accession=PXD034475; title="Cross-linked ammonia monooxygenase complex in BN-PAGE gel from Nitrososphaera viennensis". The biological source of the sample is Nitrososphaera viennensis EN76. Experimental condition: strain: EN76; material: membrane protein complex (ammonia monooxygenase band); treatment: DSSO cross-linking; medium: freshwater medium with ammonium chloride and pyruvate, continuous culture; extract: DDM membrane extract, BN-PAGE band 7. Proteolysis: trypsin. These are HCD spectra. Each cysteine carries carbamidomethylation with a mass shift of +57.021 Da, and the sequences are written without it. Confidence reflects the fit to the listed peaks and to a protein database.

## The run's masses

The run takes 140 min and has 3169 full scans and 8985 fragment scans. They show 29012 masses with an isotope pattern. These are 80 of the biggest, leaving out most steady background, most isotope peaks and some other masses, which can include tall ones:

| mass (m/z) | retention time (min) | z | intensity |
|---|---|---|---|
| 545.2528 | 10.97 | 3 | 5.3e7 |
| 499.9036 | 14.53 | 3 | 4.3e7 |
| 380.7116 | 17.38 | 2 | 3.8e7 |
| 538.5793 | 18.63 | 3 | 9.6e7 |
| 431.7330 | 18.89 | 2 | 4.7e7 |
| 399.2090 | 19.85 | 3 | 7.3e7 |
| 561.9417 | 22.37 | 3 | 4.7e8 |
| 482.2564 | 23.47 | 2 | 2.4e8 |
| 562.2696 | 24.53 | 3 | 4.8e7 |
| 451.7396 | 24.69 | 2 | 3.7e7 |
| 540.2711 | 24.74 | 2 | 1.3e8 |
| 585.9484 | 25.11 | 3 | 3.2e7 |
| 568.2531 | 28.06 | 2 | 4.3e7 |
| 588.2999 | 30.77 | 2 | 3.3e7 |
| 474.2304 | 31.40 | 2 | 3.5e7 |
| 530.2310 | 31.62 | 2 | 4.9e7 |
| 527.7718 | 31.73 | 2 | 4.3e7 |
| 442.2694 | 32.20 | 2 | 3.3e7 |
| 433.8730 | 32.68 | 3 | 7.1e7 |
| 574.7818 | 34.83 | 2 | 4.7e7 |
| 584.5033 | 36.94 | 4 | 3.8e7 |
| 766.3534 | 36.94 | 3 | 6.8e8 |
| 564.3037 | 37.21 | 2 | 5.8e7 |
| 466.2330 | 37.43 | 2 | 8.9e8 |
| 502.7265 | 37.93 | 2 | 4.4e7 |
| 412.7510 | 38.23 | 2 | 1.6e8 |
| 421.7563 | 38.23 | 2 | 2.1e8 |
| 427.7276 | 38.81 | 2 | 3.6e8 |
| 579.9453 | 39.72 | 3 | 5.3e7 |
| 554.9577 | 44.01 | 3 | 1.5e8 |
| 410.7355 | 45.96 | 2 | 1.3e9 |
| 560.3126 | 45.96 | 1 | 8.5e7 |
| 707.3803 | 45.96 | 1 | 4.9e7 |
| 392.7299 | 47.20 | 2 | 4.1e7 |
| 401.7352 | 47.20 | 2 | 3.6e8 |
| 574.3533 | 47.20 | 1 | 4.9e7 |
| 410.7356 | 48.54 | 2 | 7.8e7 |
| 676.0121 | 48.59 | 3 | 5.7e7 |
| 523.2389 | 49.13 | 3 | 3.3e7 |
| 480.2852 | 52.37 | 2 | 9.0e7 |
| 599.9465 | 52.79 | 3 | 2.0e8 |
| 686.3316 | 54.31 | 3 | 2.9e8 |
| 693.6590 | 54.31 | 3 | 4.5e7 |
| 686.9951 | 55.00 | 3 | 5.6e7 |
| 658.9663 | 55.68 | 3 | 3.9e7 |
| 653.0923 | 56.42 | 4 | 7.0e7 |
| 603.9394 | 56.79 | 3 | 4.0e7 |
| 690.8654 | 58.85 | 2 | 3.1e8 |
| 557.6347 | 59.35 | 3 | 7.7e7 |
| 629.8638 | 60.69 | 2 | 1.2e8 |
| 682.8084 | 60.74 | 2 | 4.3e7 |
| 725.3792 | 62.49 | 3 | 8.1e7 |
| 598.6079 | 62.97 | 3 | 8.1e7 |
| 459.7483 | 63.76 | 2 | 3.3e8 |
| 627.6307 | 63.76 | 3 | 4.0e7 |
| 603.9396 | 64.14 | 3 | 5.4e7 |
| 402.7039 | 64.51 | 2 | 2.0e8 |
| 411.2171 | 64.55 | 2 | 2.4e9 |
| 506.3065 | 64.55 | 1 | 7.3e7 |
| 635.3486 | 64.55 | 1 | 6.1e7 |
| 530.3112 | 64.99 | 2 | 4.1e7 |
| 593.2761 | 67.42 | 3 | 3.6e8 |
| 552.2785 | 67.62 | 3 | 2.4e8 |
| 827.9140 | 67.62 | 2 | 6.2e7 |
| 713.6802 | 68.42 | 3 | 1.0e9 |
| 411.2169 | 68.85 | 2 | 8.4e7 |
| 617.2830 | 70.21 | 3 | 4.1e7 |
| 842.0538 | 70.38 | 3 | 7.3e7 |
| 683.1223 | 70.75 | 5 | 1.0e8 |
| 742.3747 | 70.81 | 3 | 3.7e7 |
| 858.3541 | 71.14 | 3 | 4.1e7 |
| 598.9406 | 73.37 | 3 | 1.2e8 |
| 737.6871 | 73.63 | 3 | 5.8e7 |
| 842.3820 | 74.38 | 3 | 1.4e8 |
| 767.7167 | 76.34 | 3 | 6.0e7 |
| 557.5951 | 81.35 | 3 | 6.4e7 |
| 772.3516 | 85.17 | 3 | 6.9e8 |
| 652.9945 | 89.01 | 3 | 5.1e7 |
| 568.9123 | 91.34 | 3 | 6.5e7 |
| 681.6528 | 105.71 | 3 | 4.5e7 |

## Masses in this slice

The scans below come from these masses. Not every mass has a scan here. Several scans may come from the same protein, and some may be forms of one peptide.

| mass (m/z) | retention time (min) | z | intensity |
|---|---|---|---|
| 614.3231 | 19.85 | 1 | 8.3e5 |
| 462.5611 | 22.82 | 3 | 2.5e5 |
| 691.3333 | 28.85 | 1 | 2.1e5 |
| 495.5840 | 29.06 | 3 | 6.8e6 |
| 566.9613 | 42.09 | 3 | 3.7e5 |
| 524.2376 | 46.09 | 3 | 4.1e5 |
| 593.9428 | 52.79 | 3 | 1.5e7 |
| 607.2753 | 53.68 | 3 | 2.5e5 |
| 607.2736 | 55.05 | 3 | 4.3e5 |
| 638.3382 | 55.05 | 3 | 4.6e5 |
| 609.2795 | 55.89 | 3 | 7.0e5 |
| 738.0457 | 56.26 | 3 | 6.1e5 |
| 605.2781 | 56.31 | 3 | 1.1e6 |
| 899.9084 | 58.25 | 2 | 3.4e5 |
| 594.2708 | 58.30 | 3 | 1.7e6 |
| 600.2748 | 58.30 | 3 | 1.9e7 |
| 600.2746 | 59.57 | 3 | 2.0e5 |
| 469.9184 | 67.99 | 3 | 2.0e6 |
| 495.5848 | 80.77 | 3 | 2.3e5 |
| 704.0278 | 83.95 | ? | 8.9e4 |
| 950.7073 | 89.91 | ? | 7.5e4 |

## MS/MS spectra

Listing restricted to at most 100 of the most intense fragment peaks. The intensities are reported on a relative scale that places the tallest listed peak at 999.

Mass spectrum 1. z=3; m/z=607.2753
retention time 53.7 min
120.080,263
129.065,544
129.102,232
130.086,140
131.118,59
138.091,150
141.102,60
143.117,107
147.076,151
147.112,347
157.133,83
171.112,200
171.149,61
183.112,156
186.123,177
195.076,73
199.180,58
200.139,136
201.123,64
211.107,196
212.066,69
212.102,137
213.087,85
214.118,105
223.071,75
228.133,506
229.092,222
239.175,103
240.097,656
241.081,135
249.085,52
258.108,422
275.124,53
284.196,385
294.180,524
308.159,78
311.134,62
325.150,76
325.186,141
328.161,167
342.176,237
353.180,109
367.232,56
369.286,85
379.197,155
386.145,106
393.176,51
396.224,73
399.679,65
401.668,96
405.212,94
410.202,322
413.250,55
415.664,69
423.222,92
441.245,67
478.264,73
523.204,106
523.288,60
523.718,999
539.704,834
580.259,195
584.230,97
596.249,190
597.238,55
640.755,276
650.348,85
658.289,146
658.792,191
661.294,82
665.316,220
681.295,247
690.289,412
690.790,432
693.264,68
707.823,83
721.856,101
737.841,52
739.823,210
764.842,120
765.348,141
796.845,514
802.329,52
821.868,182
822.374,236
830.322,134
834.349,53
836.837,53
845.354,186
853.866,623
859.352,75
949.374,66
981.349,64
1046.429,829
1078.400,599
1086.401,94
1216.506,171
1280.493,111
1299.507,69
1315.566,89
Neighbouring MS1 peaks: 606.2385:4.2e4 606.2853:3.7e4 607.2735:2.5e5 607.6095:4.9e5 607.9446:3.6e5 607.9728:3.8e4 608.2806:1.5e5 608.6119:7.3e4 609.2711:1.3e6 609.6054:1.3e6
Matched peaks:
- 120.080: Imm-F
- 129.102: y1-H2O
- 130.086: y1-NH3
- 147.112: y1
- 200.139: a2
- 211.107: b2-NH3
- 228.133: b2
- 294.180: y2
- 325.150: b3-NH3
- 328.161: internal-NNV
- 342.176: b3
- 405.212: y3-H2O
- 413.250: a4
- 423.222: y3
- 441.245: b4
- 523.288: b5-NH3
- 523.718: y9++
- 597.238: y10++
- 640.755: y11++
- 650.348: y5
- 658.289: y12-CH4SO++
- 658.792: y12-CH4SO++ isotope
- 690.289: y12++
- 690.790: y12++ isotope
- 707.823: y13-CH4SO++
- 739.823: y13++
- 764.842: y14-CH4SO++
- 765.348: y14-CH4SO++ isotope
- 796.845: y14++
- 821.868: y15-CH4SO++
- 822.374: y15-CH4SO++ isotope
- 845.354: y15-NH3++
- 853.866: y15++
- 1046.429: y9
- 1216.506: y11-CH4SO
- 1280.493: y11
- 1315.566: y12-CH4SO
Leading candidate: INNVVSM(ox)SDGDQVEFK with a sodium ion in place of a proton (+21.982 Da); the site is not settled
Est. probability: 90%
Protein: Uncharacterized protein (NVIE_016740, A0A060HS03)

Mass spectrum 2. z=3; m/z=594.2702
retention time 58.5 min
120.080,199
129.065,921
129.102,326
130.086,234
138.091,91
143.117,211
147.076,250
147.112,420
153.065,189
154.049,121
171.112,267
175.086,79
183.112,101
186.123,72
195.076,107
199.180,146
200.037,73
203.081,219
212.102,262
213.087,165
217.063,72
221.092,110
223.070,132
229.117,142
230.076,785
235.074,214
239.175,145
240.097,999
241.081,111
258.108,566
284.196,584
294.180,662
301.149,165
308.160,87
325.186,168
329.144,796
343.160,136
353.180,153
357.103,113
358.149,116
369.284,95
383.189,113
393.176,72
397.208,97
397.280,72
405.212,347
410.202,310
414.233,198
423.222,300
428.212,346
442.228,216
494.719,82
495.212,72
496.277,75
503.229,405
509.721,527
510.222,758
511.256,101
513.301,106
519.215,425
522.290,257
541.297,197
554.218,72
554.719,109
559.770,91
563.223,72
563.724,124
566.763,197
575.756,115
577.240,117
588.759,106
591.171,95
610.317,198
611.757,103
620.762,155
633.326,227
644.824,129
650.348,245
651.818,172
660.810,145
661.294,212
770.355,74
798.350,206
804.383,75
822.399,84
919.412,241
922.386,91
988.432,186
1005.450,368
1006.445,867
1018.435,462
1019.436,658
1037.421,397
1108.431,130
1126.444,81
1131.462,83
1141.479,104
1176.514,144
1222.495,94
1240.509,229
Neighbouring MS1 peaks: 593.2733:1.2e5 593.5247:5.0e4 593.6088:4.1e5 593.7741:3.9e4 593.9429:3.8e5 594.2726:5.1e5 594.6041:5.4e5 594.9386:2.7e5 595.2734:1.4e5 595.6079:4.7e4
Matched peaks:
- 120.080: Imm-F
- 129.102: y1-H2O
- 130.086: y1-NH3
- 147.112: y1
- 294.180: y2
- 343.160: internal-DQV
- 383.189: y6++
- 405.212: y3-H2O
- 410.202: internal-NN(-nh3)VV
- 423.222: y3
- 522.290: y4
- 577.240: y10-H2O++
- 610.317: b6
- 620.762: y11-H2O++
- 633.326: y5-NH3
- 650.348: y5
- 804.383: y7-H2O
- 822.399: y7
- 919.412: y8-H2O
- 1006.445: y9-H2O
- 1131.462: b11
- 1240.509: y11-H2O
Leading candidate: INN(-nh3)VVSM(ox)SDGDQVEFK
Est. probability: 35%
Could also be: IN(-nh3)NVVSM(ox)SDGDQVEFK (35%); another sequence or form (30%)
Positional isomers that this scan does not fully resolve.
Protein: Uncharacterized protein (NVIE_016740, A0A060HS03), if the peptide is right

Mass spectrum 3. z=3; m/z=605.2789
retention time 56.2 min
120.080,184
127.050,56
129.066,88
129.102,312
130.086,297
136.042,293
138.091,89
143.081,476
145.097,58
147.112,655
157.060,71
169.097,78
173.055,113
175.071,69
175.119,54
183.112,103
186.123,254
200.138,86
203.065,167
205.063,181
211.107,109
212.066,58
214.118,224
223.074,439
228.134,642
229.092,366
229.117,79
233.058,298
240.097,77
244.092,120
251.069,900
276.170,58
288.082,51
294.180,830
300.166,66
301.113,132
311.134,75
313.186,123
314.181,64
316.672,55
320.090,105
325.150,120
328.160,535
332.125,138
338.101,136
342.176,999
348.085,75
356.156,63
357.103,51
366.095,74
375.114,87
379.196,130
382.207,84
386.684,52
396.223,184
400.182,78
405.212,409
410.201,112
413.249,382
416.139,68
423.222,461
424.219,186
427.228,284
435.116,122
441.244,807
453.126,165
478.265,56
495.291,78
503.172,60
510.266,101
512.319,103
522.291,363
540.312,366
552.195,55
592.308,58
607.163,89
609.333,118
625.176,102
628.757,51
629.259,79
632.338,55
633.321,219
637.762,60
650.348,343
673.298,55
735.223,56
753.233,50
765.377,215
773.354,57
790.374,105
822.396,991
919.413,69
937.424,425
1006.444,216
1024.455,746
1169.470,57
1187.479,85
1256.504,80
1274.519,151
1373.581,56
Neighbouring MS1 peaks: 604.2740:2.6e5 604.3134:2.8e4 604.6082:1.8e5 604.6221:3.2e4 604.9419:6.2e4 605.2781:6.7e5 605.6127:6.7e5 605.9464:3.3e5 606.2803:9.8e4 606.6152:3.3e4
Compared with scan 1, the neutral mass is about 5.99 Da lighter. The peaks in common include scan 1's b2, b3, b4, y1, y2, y3 and y5. Shifted by that mass, divided by the ion's charge: that scan's y11 to 1274.519, y11++ to 637.762.
Matched peaks:
- 120.080: Imm-F
- 129.102: y1-H2O
- 130.086: y1-NH3
- 147.112: y1
- 173.055: internal-DG
- 175.071: internal-SD-CO
- 186.123: internal-NV-CO
- 200.138: a2
- 203.065: internal-SD
- 211.107: b2-NH3
- 214.118: internal-NV
- 223.074: internal-SM(diox)-CO
- 228.134: b2
- 229.092: internal-NN
- 229.117: internal-VE
- 233.058: internal-SM(diox)-H2O
- 244.092: internal-DQ
- 251.069: internal-SM(diox)
- 276.170: y2-H2O
- 288.082: internal-DGD
- 294.180: y2
- 301.113: internal-GDQ
- 313.186: internal-NVV
- 314.181: a3
- 316.672: y5-H2O++
- 320.090: internal-SM(diox)S-H2O
- 325.150: b3-NH3
- 328.160: internal-NNV
- 338.101: internal-SM(diox)S
- 342.176: b3
- 348.085: internal-M(diox)SD-H2O
- 366.095: internal-M(diox)SD
- 375.114: internal-SDGD
- 400.182: internal-GDQV
- 405.212: y3-H2O
- 413.249: a4
- 416.139: internal-DGDQ
- 423.222: y3
- 424.219: b4-NH3
- 427.228: internal-NNVV
- 441.244: b4
- 453.126: internal-SM(diox)SD
- 512.319: a5
- 522.291: y4
- 540.312: b5
- 609.333: b6-H2O
- 628.757: y11-H2O++
- 629.259: y11-H2O++ isotope
- 632.338: y5-H2O
- 633.321: y5-NH3
- 637.762: y11++
- 650.348: y5
- 765.377: y6
- 773.354: b7-NH3
- 790.374: b7
- 822.396: y7
- 919.413: y8-H2O
- 937.424: y8
- 1006.444: y9-H2O
- 1024.455: y9
- 1169.470: y10-H2O
- 1187.479: y10
- 1256.504: y11-H2O
- 1274.519: y11
- 1373.581: y12
Leading candidate: INNVVSM(diox)SDGDQVEFK
Est. probability: 90%
Protein: Uncharacterized protein (NVIE_016740, A0A060HS03)

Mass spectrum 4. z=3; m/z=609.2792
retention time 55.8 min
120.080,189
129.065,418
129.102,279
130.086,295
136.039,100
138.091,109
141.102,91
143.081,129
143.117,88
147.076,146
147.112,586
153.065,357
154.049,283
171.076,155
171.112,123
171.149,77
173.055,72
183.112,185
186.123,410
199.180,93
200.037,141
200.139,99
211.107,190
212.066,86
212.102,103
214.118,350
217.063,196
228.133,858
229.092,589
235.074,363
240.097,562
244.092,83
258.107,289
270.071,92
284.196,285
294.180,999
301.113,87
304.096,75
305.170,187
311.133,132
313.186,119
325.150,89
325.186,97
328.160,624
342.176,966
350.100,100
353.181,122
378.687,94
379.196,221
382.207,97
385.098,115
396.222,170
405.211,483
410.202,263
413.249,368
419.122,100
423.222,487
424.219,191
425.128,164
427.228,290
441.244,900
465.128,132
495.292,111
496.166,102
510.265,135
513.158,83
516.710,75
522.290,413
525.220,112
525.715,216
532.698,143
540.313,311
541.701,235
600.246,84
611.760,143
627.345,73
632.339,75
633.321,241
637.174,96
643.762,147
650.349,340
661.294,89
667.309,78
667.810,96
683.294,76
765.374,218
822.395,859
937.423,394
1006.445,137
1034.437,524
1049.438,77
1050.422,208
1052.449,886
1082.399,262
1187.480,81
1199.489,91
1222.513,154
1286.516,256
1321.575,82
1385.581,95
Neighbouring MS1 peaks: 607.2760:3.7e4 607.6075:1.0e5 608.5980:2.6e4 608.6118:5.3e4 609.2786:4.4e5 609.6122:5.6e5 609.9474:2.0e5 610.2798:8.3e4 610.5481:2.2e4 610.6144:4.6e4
Relative to scan 1, the neutral mass is about 6.01 Da heavier. The peaks in common include that scan's b2, b3, b4, y1, y2, y3 and y5. Shifted by that mass, divided by the ion's charge: that scan's y9 to 1052.449, y10++ to 600.246, y11 to 1286.516, y11++ to 643.762.
Matched peaks:
- 120.080: Imm-F
- 129.102: y1-H2O
- 130.086: y1-NH3
- 147.112: y1
- 173.055: internal-DG
- 186.123: internal-NV-CO
- 200.139: a2
- 211.107: b2-NH3
- 214.118: internal-NV
- 217.063: internal-SM(ox)-H2O
- 228.133: b2
- 229.092: internal-NN
- 235.074: internal-SM(ox)
- 244.092: internal-DQ
- 294.180: y2
- 301.113: internal-GDQ
- 313.186: internal-NVV
- 325.150: b3-NH3
- 328.160: internal-NNV
- 342.176: b3
- 350.100: internal-SM(ox)S(fo)
- 405.211: y3-H2O
- 413.249: a4
- 423.222: y3
- 424.219: b4-NH3
- 427.228: internal-NNVV
- 441.244: b4
- 465.128: internal-SM(ox)S(fo)D
- 522.290: y4
- 540.313: b5
- 600.246: y10++
- 611.760: y11-CH4SO++
- 627.345: b6
- 632.339: y5-H2O
- 633.321: y5-NH3
- 643.762: y11++
- 650.349: y5
- 765.374: y6
- 822.395: y7
- 937.423: y8
- 1034.437: y9-H2O
- 1052.449: y9
- 1199.489: y10
- 1222.513: y11-CH4SO
- 1286.516: y11
- 1385.581: y12
Leading candidate: INNVVSM(ox)S(fo)DGDQVEFK
Est. probability: 90%
Protein: Uncharacterized protein (NVIE_016740, A0A060HS03)

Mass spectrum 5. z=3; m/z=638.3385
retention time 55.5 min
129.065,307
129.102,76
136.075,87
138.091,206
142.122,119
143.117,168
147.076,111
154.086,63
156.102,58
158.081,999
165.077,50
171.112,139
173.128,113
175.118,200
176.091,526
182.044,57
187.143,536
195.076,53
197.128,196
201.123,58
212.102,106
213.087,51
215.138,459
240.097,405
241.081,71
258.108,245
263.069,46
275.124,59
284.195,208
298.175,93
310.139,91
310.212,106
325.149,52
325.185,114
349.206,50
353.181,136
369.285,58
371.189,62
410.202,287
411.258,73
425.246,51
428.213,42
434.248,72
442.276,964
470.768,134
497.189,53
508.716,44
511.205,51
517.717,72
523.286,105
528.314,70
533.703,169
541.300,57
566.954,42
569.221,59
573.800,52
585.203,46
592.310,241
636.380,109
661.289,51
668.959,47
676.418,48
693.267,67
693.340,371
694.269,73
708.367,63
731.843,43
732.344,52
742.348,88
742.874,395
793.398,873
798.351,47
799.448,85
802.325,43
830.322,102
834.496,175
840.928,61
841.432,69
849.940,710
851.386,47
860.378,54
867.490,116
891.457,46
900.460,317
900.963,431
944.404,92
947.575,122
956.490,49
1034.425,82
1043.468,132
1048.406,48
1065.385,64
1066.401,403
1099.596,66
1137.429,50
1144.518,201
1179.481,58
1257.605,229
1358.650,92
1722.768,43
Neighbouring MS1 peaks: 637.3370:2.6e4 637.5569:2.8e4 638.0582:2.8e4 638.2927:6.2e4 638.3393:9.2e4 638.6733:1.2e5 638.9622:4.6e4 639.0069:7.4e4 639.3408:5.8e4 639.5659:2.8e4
Matched peaks:
- 175.118: y1
- 187.143: a2
- 197.128: b2-H2O
- 215.138: b2
- 310.212: b3-H2O
- 411.258: b4-H2O
- 425.246: y4-NH3
- 442.276: y4
- 470.768: y8++
- 592.310: y10++
- 693.340: y12++
- 742.874: y13++
- 793.398: y14++
- 840.928: y15-H2O++
- 841.432: b8-NH3
- 849.940: y15++
- 891.457: y16-H2O++
- 900.460: y16++
- 900.963: y16++ isotope
Leading candidate: ITITVSDQDLNRDPAVR
Est. probability: 99%
Protein: Uncharacterized protein (NVIE_016740, A0A060HS03)

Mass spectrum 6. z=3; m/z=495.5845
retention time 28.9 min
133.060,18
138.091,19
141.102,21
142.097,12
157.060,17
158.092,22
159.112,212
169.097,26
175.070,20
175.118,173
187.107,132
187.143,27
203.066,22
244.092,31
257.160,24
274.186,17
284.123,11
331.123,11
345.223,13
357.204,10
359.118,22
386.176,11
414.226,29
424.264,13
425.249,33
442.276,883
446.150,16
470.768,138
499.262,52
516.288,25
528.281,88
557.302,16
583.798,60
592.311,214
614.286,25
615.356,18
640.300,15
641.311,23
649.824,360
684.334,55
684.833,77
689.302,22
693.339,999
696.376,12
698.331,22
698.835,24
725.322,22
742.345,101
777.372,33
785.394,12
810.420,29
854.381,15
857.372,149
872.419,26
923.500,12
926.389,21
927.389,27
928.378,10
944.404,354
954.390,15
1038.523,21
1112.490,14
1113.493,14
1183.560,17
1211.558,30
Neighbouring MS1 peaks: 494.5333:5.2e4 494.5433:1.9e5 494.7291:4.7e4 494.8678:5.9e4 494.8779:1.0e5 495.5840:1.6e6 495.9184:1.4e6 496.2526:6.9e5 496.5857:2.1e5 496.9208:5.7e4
Compared with scan 5, this peptide measures about 428.26 Da lighter. Recurring here: scan 5's y1, y4, y8++, y10++ and y12++.
Matched peaks:
- 158.092: y1-NH3
- 159.112: a2
- 169.097: b2-H2O
- 175.070: internal-SD-CO
- 175.118: y1
- 187.107: b2
- 203.066: internal-SD
- 244.092: internal-DQ
- 257.160: y2-NH3
- 274.186: y2
- 284.123: b3-H2O
- 331.123: internal-SDQ
- 345.223: y3
- 357.204: y6++
- 359.118: internal-DQD
- 386.176: internal-NRD
- 414.226: y7++
- 424.264: y4-H2O
- 425.249: y4-NH3
- 442.276: y4
- 446.150: internal-SDQD
- 470.768: y8++
- 499.262: internal-DLNR
- 528.281: y9++
- 557.302: y5
- 583.798: y10-NH3++
- 592.311: y10++
- 641.311: y11-NH3++
- 649.824: y11++
- 684.334: y12-H2O++
- 684.833: y12-H2O++ isotope
- 693.339: y12++
- 696.376: y6-NH3
- 810.420: y7-NH3
- 923.500: y8-NH3
- 1038.523: y9-NH3
- 1183.560: a11
- 1211.558: b11
Leading candidate: VSDQDLNRDPAVR
Est. probability: 99%
Protein: Uncharacterized protein (NVIE_016740, A0A060HS03)

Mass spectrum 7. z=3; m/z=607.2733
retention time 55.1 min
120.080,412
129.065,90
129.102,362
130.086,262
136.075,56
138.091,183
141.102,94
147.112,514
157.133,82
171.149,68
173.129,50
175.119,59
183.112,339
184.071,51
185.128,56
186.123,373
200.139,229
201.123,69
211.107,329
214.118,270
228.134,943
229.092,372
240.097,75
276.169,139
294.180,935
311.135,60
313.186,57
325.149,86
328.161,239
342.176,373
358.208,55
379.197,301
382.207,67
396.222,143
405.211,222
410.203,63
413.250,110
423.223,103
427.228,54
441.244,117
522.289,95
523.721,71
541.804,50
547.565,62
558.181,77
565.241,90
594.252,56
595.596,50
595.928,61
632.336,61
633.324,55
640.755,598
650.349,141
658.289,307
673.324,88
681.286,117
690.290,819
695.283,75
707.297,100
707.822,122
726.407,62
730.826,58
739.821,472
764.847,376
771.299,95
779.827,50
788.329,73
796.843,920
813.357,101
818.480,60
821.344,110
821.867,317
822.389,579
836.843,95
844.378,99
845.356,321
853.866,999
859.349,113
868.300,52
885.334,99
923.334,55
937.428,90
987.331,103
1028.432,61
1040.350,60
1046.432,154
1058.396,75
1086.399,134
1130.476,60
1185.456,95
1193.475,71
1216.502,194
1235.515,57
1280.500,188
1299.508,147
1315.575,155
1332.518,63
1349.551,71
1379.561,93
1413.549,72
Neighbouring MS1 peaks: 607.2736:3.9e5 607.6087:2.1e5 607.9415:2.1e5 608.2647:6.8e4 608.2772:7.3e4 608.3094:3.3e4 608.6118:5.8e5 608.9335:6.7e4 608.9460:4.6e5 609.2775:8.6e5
The same precursor as scan 1. A modification may sit on another residue here, which would move the fragments between the two sites. The peaks in common include scan 1's y9, y9++, y11, y11++, y12++, y13++, y14++ and y15++.
Matched peaks:
- 120.080: Imm-F
- 129.102: y1-H2O
- 130.086: y1-NH3
- 147.112: y1
- 186.123: internal-NV-CO
- 200.139: a2
- 211.107: b2-NH3
- 214.118: internal-NV
- 228.134: b2
- 229.092: internal-NN
- 276.169: y2-H2O
- 294.180: y2
- 313.186: internal-NVV
- 325.149: b3-NH3
- 328.161: internal-NNV
- 342.176: b3
- 405.211: y3-H2O
- 413.250: a4
- 423.223: y3
- 427.228: internal-NNVV
- 441.244: b4
- 522.289: y4
- 523.721: y9++
- 632.336: y5-H2O
- 633.324: y5-NH3
- 640.755: y11++
- 650.349: y5
- 658.289: y12-CH4SO++
- 681.286: y12-H2O++
- 690.290: y12++
- 707.822: y13-CH4SO++
- 739.821: y13++
- 764.847: y14-CH4SO++
- 788.329: y14-NH3++
- 796.843: y14++
- 821.867: y15-CH4SO++
- 822.389: y7
- 844.378: b8-NH3
- 845.356: y15-NH3++
- 853.866: y15++
- 1028.432: y9-H2O
- 1046.432: y9
- 1193.475: y10
- 1216.502: y11-CH4SO
- 1280.500: y11
- 1315.575: y12-CH4SO
- 1379.561: y12
Leading candidate: INNVVSM(ox)SDGDQVEFK, carrying a sodium ion in place of a proton (+21.982 Da) at an undetermined site
Est. probability: 90%
Protein: Uncharacterized protein (NVIE_016740, A0A060HS03)

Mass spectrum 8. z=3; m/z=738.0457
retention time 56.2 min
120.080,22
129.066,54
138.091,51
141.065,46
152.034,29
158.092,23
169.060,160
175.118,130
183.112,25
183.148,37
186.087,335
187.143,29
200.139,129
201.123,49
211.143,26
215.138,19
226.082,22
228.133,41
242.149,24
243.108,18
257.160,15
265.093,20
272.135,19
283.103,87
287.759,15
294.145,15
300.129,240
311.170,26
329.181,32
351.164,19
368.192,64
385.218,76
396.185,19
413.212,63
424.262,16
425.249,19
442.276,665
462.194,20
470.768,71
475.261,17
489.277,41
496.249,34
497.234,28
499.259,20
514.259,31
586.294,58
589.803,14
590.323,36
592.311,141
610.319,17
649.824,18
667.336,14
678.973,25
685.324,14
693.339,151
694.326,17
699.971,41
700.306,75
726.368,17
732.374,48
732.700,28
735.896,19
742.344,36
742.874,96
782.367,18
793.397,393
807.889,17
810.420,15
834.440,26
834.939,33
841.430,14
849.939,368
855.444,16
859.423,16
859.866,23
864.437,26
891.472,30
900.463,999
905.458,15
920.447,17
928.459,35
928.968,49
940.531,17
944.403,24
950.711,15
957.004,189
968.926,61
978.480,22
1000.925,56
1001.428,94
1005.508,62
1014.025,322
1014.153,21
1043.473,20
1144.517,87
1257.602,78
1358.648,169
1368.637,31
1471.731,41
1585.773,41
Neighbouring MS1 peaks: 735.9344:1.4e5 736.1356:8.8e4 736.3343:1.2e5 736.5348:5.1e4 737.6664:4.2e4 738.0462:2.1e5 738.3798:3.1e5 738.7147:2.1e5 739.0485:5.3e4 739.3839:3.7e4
Relative to scan 5, this peptide measures about 299.12 Da heavier. The peaks in common include scan 5's y4, y8++, y10++, y12++, y13++, y14++, y15++ and y16++. Shifted by that mass: that scan's b2 to 514.259 (b5 here).
Matched peaks:
- 158.092: a2
- 169.060: b2-NH3
- 175.118: y1
- 183.112: internal-TV-H2O
- 186.087: b2
- 187.143: internal-IT-CO
- 200.139: internal-NI-CO
- 201.123: internal-TV
- 215.138: internal-IT
- 228.133: internal-NI
- 243.108: internal-QN
- 257.160: y2-NH3
- 272.135: a3
- 283.103: b3-NH3
- 300.129: b3
- 311.170: internal-NIT-H2O
- 329.181: internal-NIT
- 385.218: a4
- 396.185: b4-NH3
- 413.212: b4
- 424.262: y4-H2O
- 425.249: y4-NH3
- 442.276: y4
- 470.768: y8++
- 496.249: b5-H2O
- 497.234: b5-NH3
- 499.259: internal-DLNR
- 514.259: b5
- 592.311: y10++
- 610.319: b6-NH3
- 649.824: y11++
- 693.339: y12++
- 732.374: precursor-NH3+++
- 742.874: y13++
- 793.397: y14++
- 841.430: y15-NH3++
- 849.939: y15++
- 900.463: y16++
- 940.531: y8
- 957.004: y17++
- 1005.508: y18-NH3++
- 1014.025: y18++
Leading candidate: GQNITITVSDQDLNRDPAVR
Est. probability: 99%
Protein: Uncharacterized protein (NVIE_016740, A0A060HS03)

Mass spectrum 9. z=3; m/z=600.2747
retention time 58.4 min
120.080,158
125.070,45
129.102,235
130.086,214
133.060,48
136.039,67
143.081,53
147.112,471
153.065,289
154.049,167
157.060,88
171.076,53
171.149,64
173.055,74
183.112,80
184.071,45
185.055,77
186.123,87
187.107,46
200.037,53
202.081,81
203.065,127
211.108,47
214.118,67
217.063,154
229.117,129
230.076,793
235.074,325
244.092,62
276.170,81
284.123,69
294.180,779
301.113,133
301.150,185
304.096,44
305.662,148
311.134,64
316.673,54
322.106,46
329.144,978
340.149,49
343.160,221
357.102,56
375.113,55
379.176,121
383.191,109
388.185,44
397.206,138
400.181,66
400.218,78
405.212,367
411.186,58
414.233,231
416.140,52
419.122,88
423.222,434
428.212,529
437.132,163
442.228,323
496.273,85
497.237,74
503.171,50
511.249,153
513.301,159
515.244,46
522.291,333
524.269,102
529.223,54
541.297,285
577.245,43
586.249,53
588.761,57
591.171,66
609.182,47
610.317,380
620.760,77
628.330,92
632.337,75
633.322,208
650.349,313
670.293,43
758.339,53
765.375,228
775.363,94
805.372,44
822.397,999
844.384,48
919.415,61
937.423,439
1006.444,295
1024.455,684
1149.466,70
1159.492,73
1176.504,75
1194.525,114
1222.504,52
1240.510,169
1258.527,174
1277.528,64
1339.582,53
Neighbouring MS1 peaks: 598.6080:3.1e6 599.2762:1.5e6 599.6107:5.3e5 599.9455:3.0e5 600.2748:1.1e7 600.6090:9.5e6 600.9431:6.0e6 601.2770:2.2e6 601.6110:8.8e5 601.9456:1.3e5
Relative to scan 7, the neutral mass is about 21.00 Da lighter. The peaks in common include scan 7's y1, y2, y3, y4, y5 and y7.
Matched peaks:
- 120.080: Imm-F
- 129.102: y1-H2O
- 130.086: y1-NH3
- 147.112: y1
- 173.055: internal-DG
- 185.055: internal-SD-H2O
- 186.123: internal-NV-CO
- 187.107: internal-VS
- 202.081: internal-N(deam)N-CO
- 203.065: internal-SD
- 211.108: b2-H2O
- 214.118: internal-NV
- 217.063: internal-SM(ox)-H2O
- 229.117: b2
- 230.076: internal-N(deam)N
- 235.074: internal-SM(ox)
- 244.092: internal-DQ
- 276.170: y2-H2O
- 294.180: y2
- 301.113: internal-GDQ
- 304.096: internal-SM(ox)S-H2O
- 316.673: y5-H2O++
- 322.106: internal-SM(ox)S
- 329.144: internal-N(deam)NV
- 343.160: b3
- 375.113: internal-SDGD
- 383.191: y6++
- 400.181: internal-GDQV
- 400.218: internal-NVVS
- 405.212: y3-H2O
- 414.233: a4
- 416.140: internal-DGDQ
- 423.222: y3
- 428.212: internal-N(deam)NVV
- 437.132: internal-SM(ox)SD
- 442.228: b4
- 513.301: a5
- 522.291: y4
- 524.269: b5-NH3
- 541.297: b5
- 577.245: y10-H2O++
- 586.249: y10++
- 610.317: b6-H2O
- 620.760: y11-H2O++
- 628.330: b6
- 632.337: y5-H2O
- 633.322: y5-NH3
- 650.349: y5
- 670.293: y12-H2O++
- 758.339: b7-NH3
- 765.375: y6
- 775.363: b7
- 805.372: y7-NH3
- 822.397: y7
- 844.384: b8-H2O
- 919.415: y8-H2O
- 937.423: y8
- 1006.444: y9-H2O
- 1024.455: y9
- 1149.466: b11
- 1194.525: y11-CH4SO
- 1240.510: y11-H2O
- 1258.527: y11
- 1277.528: b12
- 1339.582: y12-H2O
Leading candidate: IN(deam)NVVSM(ox)SDGDQVEFK
Est. probability: 95%
Protein: Uncharacterized protein (NVIE_016740, A0A060HS03)

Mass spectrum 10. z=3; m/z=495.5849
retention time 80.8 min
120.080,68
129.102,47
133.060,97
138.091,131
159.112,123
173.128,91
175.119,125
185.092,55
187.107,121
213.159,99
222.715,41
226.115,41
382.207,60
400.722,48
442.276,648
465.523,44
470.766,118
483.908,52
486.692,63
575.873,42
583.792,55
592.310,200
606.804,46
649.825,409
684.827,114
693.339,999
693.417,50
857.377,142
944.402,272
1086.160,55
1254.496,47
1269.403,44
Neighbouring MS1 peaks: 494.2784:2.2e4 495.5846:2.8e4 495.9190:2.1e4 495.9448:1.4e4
The same precursor as scan 6, but 52 min later. Recurring here: that scan's b2, y1, y4, y8++, y10++, y11++ and y12++.
Matched peaks:
- 159.112: a2
- 175.119: y1
- 187.107: b2
- 442.276: y4
- 470.766: y8++
- 583.792: y10-NH3++
- 592.310: y10++
- 649.825: y11++
- 684.827: y12-NH3++
- 693.339: y12++
Leading candidate: VSDQDLNRDPAVR
Est. probability: 99%
Protein: Uncharacterized protein (NVIE_016740, A0A060HS03)

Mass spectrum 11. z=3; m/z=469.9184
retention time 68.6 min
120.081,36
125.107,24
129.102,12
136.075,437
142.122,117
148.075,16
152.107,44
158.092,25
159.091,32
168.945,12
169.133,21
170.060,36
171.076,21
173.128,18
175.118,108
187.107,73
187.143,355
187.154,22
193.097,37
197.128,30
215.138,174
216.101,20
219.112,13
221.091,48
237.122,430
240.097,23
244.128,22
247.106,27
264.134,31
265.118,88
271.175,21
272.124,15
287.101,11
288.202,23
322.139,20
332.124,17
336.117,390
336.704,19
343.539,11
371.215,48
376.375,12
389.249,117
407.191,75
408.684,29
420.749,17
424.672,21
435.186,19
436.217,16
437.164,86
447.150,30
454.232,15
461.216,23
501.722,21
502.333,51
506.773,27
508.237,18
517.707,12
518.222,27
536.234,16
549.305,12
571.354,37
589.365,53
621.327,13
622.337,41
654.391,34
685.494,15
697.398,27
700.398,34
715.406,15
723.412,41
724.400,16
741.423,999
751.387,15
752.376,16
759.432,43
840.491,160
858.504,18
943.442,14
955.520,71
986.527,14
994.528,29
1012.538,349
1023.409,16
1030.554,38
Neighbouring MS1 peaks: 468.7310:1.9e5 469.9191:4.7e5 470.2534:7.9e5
Matched peaks:
- 136.075: Imm-Y
- 158.092: y1-NH3
- 171.076: internal-ST(-h2o)
- 175.118: y1
- 187.107: internal-VS
- 187.143: a2
- 193.097: internal-YG-CO
- 197.128: b2-H2O
- 215.138: b2
- 221.091: internal-YG
- 237.122: internal-TY-CO
- 247.106: internal-TY-H2O
- 265.118: internal-TY
- 271.175: y2-NH3
- 272.124: internal-GDV
- 288.202: y2
- 322.139: internal-TYG
- 336.117: internal-YGD
- 336.704: y6++
- 371.215: y7-H2O++
- 389.249: y3
- 420.749: y8-H2O++
- 435.186: internal-YGDV
- 437.164: internal-TYGD
- 502.333: y4
- 506.773: y10-H2O++
- 571.354: y5-H2O
- 589.365: y5
- 654.391: y6-H2O
- 741.423: y7-H2O
- 759.432: y7
- 840.491: y8-H2O
- 858.504: y8
- 955.520: y9-H2O
- 1012.538: y10-H2O
- 1030.554: y10
Leading candidate: ITYGDVST(-h2o)SITLR
Est. probability: 85%
Could also be: another sequence or form (15%)
Protein: Uncharacterized protein (NVIE_016740, A0A060HS03)

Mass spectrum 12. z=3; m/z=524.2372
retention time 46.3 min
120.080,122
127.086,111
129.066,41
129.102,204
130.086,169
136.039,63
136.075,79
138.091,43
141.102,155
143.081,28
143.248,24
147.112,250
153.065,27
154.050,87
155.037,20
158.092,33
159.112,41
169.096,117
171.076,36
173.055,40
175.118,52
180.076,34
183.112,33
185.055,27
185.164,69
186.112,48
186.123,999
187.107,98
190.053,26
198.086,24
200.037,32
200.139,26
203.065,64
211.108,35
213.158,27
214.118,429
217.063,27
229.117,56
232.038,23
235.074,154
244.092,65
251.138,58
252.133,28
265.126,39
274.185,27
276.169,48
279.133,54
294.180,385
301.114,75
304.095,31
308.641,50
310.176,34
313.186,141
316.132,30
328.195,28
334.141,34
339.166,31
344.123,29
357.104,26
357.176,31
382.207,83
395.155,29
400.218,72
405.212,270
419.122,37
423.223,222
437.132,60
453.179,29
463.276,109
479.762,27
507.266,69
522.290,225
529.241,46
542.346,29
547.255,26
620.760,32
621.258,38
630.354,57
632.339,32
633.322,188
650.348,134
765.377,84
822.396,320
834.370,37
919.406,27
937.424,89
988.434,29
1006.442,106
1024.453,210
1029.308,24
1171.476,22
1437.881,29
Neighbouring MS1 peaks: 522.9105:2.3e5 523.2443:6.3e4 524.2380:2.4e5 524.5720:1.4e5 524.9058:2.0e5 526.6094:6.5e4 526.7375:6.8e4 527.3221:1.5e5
Relative to scan 9, this peptide measures about 228.11 Da lighter. Recurring here: that scan's y2, y3, y4, y5, y6, y7, y8 and y9. Shifted by that mass: that scan's b4 to 214.118 (b2 here), b5 to 313.186 (b3 here), b6 to 400.218 (b4 here), b7 to 547.255 (b5 here).
Matched peaks:
- 120.080: Imm-F
- 129.102: y1-H2O
- 130.086: y1-NH3
- 147.112: y1
- 159.112: internal-VS-CO
- 169.096: internal-VS-H2O
- 173.055: internal-DG
- 185.055: internal-SD-H2O
- 186.123: a2
- 187.107: internal-VS
- 203.065: internal-SD
- 211.108: internal-VE-H2O
- 214.118: b2
- 217.063: internal-SM(ox)-H2O
- 229.117: internal-VE
- 235.074: internal-SM(ox)
- 244.092: internal-DQ
- 276.169: y2-H2O
- 294.180: y2
- 301.114: internal-GDQ
- 313.186: b3
- 316.132: internal-VSM(ox)-H2O
- 334.141: internal-VSM(ox)
- 339.166: internal-QVE-H2O
- 357.176: internal-QVE
- 382.207: b4-H2O
- 400.218: b4
- 405.212: y3-H2O
- 423.223: y3
- 437.132: internal-SM(ox)SD
- 522.290: y4
- 529.241: b5-H2O
- 547.255: b5
- 620.760: y11-H2O++
- 621.258: y11-H2O++ isotope
- 632.339: y5-H2O
- 633.322: y5-NH3
- 650.348: y5
- 765.377: y6
- 822.396: y7
- 919.406: y8-H2O
- 937.424: y8
- 1006.442: y9-H2O
- 1024.453: y9
Leading candidate: NVVSM(ox)SDGDQVEFK
Est. probability: 99%
Protein: Uncharacterized protein (NVIE_016740, A0A060HS03)

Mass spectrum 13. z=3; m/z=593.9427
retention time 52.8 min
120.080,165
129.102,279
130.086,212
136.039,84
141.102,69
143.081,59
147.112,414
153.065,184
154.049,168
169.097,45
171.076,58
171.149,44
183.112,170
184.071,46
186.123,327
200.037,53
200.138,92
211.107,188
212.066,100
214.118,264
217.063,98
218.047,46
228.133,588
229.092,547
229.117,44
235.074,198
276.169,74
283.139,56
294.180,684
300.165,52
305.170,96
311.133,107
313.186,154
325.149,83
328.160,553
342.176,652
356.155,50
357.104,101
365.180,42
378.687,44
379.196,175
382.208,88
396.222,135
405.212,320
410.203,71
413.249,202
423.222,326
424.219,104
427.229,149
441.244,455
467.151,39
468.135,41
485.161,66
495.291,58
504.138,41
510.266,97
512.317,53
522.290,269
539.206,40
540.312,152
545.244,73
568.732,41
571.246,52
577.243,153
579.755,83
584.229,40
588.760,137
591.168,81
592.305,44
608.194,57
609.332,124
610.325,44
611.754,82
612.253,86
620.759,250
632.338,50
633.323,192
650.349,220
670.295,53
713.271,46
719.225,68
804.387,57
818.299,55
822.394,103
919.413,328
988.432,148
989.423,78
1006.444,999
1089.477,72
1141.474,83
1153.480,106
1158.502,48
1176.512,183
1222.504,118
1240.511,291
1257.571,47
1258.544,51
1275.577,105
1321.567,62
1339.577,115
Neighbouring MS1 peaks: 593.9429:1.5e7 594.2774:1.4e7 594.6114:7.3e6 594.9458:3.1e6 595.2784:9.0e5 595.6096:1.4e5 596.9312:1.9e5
Relative to scan 9, this peptide measures about 19.00 Da lighter. Recurring here: that scan's y1, y2, y3, y4, y5 and y7. Shifted by that mass: scan 9's b12 to 1258.544.
Matched peaks:
- 120.080: Imm-F
- 129.102: y1-H2O
- 130.086: y1-NH3
- 147.112: y1
- 186.123: internal-NV-CO
- 200.138: a2
- 211.107: b2-NH3
- 214.118: internal-NV
- 217.063: internal-SM(ox)-H2O
- 228.133: b2
- 229.092: internal-NN
- 229.117: internal-VE
- 235.074: internal-SM(ox)
- 276.169: y2-H2O
- 294.180: y2
- 313.186: internal-NVV
- 325.149: b3-NH3
- 328.160: internal-NNV
- 342.176: b3
- 357.104: internal-SD(-h2o)GD
- 405.212: y3-H2O
- 413.249: a4
- 423.222: y3
- 424.219: b4-NH3
- 427.229: internal-NNVV
- 441.244: b4
- 512.317: a5
- 522.290: y4
- 540.312: b5
- 545.244: y10-CH4SO++
- 568.732: y10-NH3++
- 577.243: y10++
- 588.760: y11-CH4SO++
- 609.332: b6-H2O
- 611.754: y11-H2O++
- 612.253: y11-H2O++ isotope
- 620.759: y11++
- 632.338: y5-H2O
- 633.323: y5-NH3
- 650.349: y5
- 670.295: y12++
- 804.387: y7-H2O
- 822.394: y7
- 919.413: y8
- 988.432: y9-H2O
- 989.423: y9-NH3
- 1006.444: y9
- 1089.477: y10-CH4SO
- 1153.480: y10
- 1176.512: y11-CH4SO
- 1222.504: y11-H2O
- 1240.511: y11
- 1258.544: b12
- 1275.577: y12-CH4SO
- 1321.567: y12-H2O
- 1339.577: y12
Leading candidate: INNVVSM(ox)SD(-h2o)GDQVEFK
Est. probability: 65%
Could also be: INNVVSM(ox)SDGD(-h2o)QVEFK (15%); INNVVSM(ox)S(-h2o)DGDQVEFK (10%)
Positional isomers that this scan does not fully resolve.
Protein: Uncharacterized protein (NVIE_016740, A0A060HS03)

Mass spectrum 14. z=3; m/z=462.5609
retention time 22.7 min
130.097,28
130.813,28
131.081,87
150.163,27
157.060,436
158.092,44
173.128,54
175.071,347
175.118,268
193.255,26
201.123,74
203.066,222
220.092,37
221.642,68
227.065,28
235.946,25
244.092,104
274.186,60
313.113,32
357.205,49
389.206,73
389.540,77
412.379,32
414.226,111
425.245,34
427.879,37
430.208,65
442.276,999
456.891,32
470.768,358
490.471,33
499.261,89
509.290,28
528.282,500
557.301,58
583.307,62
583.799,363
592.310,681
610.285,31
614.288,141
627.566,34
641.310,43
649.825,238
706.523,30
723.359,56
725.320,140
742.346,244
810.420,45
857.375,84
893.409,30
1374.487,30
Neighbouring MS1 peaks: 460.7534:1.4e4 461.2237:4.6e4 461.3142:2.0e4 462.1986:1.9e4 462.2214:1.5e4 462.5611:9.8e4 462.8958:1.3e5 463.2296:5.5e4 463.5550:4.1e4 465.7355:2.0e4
Compared with scan 6, the neutral mass is about 99.07 Da lighter. Recurring here: that scan's y4, y5, y6++, y7++, y8++, y9++, y10++ and y11++.
Matched peaks:
- 158.092: y1-NH3
- 175.071: a2
- 175.118: y1
- 203.066: b2
- 221.642: y4++
- 244.092: internal-DQ
- 274.186: y2
- 313.113: b3-H2O
- 357.205: y6++
- 414.226: y7++
- 425.245: y4-NH3
- 442.276: y4
- 456.891: precursor-NH3+++
- 470.768: y8++
- 499.261: internal-DLNR
- 528.282: y9++
- 557.301: y5
- 583.307: y10-H2O++
- 583.799: y10-NH3++
- 592.310: y10++
- 641.310: y11-NH3++
- 649.825: y11++
- 810.420: y7-NH3
Leading candidate: SDQDLNRDPAVR
Est. probability: 99%
Protein: Uncharacterized protein (NVIE_016740, A0A060HS03)

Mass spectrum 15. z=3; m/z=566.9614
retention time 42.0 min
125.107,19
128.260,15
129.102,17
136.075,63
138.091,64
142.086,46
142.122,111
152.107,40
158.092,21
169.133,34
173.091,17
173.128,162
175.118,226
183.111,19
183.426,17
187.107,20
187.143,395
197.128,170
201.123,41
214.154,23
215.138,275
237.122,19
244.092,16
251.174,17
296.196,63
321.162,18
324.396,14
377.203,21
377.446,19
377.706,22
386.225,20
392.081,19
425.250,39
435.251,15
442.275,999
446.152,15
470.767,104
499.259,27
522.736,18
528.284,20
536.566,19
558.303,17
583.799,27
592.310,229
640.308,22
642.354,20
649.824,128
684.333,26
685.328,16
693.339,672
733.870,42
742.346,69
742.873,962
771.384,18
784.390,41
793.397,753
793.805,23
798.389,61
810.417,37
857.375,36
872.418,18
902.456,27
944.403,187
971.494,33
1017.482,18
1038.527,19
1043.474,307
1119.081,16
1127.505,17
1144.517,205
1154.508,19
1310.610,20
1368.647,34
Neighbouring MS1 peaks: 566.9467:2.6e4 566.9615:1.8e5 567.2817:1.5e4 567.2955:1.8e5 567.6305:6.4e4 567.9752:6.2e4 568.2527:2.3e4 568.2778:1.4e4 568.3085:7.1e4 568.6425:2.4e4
Compared with scan 10, the neutral mass is about 214.13 Da heavier. The peaks in common include that scan's y1, y4, y8++, y10++, y11++ and y12++.
Matched peaks:
- 158.092: y1-NH3
- 173.128: internal-TV-CO
- 175.118: y1
- 183.111: internal-TV-H2O
- 187.107: internal-VS
- 187.143: a2
- 197.128: b2-H2O
- 201.123: internal-TV
- 215.138: b2
- 244.092: internal-DQ
- 296.196: b3-H2O
- 425.250: y4-NH3
- 442.275: y4
- 446.152: internal-SDQD
- 470.767: y8++
- 499.259: internal-DLNR
- 528.284: y9++
- 583.799: y10-NH3++
- 592.310: y10++
- 649.824: y11++
- 684.333: y12-H2O++
- 693.339: y12++
- 733.870: y13-H2O++
- 742.873: y13++
- 784.390: y14-H2O++
- 793.397: y14++
- 810.417: y7-NH3
- 1038.527: y9-NH3
- 1368.647: y12-NH3
Leading candidate: ITVSDQDLNRDPAVR
Est. probability: 99%
Protein: Uncharacterized protein (NVIE_016740, A0A060HS03)

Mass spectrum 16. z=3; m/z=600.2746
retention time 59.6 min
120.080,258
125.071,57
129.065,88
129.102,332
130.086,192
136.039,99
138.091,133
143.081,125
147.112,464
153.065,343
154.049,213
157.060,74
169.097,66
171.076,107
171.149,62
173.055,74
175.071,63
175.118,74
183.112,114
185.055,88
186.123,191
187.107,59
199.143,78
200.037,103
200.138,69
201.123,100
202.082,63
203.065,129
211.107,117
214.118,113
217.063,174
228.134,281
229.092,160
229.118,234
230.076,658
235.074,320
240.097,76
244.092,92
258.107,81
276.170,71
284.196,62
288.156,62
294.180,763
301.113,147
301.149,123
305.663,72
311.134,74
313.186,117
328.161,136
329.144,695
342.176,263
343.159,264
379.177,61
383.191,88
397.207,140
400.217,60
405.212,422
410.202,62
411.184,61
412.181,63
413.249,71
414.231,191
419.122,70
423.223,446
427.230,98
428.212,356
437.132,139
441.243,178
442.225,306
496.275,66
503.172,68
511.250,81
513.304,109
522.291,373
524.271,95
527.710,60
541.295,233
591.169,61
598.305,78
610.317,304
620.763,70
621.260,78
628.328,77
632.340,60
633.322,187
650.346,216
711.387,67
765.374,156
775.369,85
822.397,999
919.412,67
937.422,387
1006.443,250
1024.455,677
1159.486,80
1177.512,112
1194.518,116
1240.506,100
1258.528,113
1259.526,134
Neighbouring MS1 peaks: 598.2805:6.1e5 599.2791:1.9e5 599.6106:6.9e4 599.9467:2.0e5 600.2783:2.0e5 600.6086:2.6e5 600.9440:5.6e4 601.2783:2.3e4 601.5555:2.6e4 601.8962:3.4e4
The same precursor as scan 9. A modification may sit on another residue here, which would move the fragments between the two sites. The peaks in common include scan 9's y4, y5, y6, y6++, y7, y8, y9 and y11.
Matched peaks:
- 120.080: Imm-F
- 129.102: y1-H2O
- 130.086: y1-NH3
- 147.112: y1
- 169.097: internal-VS-H2O
- 171.149: internal-VV-CO
- 173.055: internal-DG
- 175.071: internal-SD-CO
- 185.055: internal-SD-H2O
- 187.107: internal-VS
- 199.143: internal-VV
- 200.138: a2
- 201.123: internal-VE-CO
- 202.082: internal-NN(deam)-CO
- 203.065: internal-SD
- 211.107: b2-NH3
- 217.063: internal-SM(ox)-H2O
- 228.134: b2
- 229.118: internal-VE
- 230.076: internal-NN(deam)
- 235.074: internal-SM(ox)
- 244.092: internal-DQ
- 276.170: y2-H2O
- 294.180: y2
- 301.113: internal-GDQ
- 329.144: internal-NN(deam)V
- 343.159: b3
- 383.191: y6++
- 405.212: y3-H2O
- 414.231: a4
- 423.223: y3
- 428.212: internal-NN(deam)VV
- 437.132: internal-SM(ox)SD
- 442.225: b4
- 513.304: a5
- 522.291: y4
- 524.271: b5-NH3
- 541.295: b5
- 610.317: b6-H2O
- 620.763: y11-H2O++
- 621.260: y11-H2O++ isotope
- 628.328: b6
- 632.340: y5-H2O
- 633.322: y5-NH3
- 650.346: y5
- 765.374: y6
- 775.369: b7
- 822.397: y7
- 919.412: y8-H2O
- 937.422: y8
- 1006.443: y9-H2O
- 1024.455: y9
- 1194.518: y11-CH4SO
- 1240.506: y11-H2O
- 1258.528: y11
- 1259.526: b12-H2O
Leading candidate: INN(deam)VVSM(ox)SDGDQVEFK
Est. probability: 65%
Could also be: IN(deam)NVVSM(ox)SDGDQVEFK (30%)
Positional isomers that this scan does not fully resolve.
Protein: Uncharacterized protein (NVIE_016740, A0A060HS03)

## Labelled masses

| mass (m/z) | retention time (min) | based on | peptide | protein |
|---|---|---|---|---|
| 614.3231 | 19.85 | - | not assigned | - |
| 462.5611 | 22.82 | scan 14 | SDQDLNRDPAVR | Uncharacterized protein (A0A060HS03) |
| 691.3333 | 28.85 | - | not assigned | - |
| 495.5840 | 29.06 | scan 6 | VSDQDLNRDPAVR | Uncharacterized protein (A0A060HS03) |
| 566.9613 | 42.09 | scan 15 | ITVSDQDLNRDPAVR | Uncharacterized protein (A0A060HS03) |
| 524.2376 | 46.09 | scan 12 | NVVSM(ox)SDGDQVEFK | Uncharacterized protein (A0A060HS03) |
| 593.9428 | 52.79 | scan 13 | INNVVSM(ox)SD(-h2o)GDQVEFK (site uncertain) | Uncharacterized protein (A0A060HS03) |
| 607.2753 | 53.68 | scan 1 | INNVVSM(ox)SDGDQVEFK, carrying a sodium ion in place of a proton (+21.982 Da) at an undetermined site | Uncharacterized protein (A0A060HS03) |
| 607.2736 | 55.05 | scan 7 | INNVVSM(ox)SDGDQVEFK plus a sodium ion in place of a proton (+21.982 Da), site not determined | Uncharacterized protein (A0A060HS03) |
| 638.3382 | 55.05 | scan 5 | ITITVSDQDLNRDPAVR | Uncharacterized protein (A0A060HS03) |
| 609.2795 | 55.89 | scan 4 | INNVVSM(ox)S(fo)DGDQVEFK | Uncharacterized protein (A0A060HS03) |
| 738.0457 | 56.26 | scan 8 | GQNITITVSDQDLNRDPAVR | Uncharacterized protein (A0A060HS03) |
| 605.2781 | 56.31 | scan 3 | INNVVSM(diox)SDGDQVEFK | Uncharacterized protein (A0A060HS03) |
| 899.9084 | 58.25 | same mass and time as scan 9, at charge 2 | IN(deam)NVVSM(ox)SDGDQVEFK | Uncharacterized protein (A0A060HS03) |
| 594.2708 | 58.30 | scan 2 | INN(-nh3)VVSM(ox)SDGDQVEFK (only a guess) | Uncharacterized protein (A0A060HS03), if the peptide is right |
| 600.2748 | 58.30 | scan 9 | IN(deam)NVVSM(ox)SDGDQVEFK | Uncharacterized protein (A0A060HS03) |
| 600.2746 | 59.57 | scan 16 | INN(deam)VVSM(ox)SDGDQVEFK (site uncertain) | Uncharacterized protein (A0A060HS03) |
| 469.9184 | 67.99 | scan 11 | ITYGDVST(-h2o)SITLR | Uncharacterized protein (A0A060HS03) |
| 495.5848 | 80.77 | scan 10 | VSDQDLNRDPAVR | Uncharacterized protein (A0A060HS03) |
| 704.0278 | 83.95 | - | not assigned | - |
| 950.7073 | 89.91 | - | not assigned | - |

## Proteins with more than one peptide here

- Scans 1, 3, 4, 5, 6, 7, 8, 9, 10, 11, 12, 13, 14, 15 and 16: 8 peptides of Uncharacterized protein (NVIE_016740, A0A060HS03). These scans cover residues 558-573, 698-710 and 726-745 of its 1202 residues. Scan 2 may belong here too.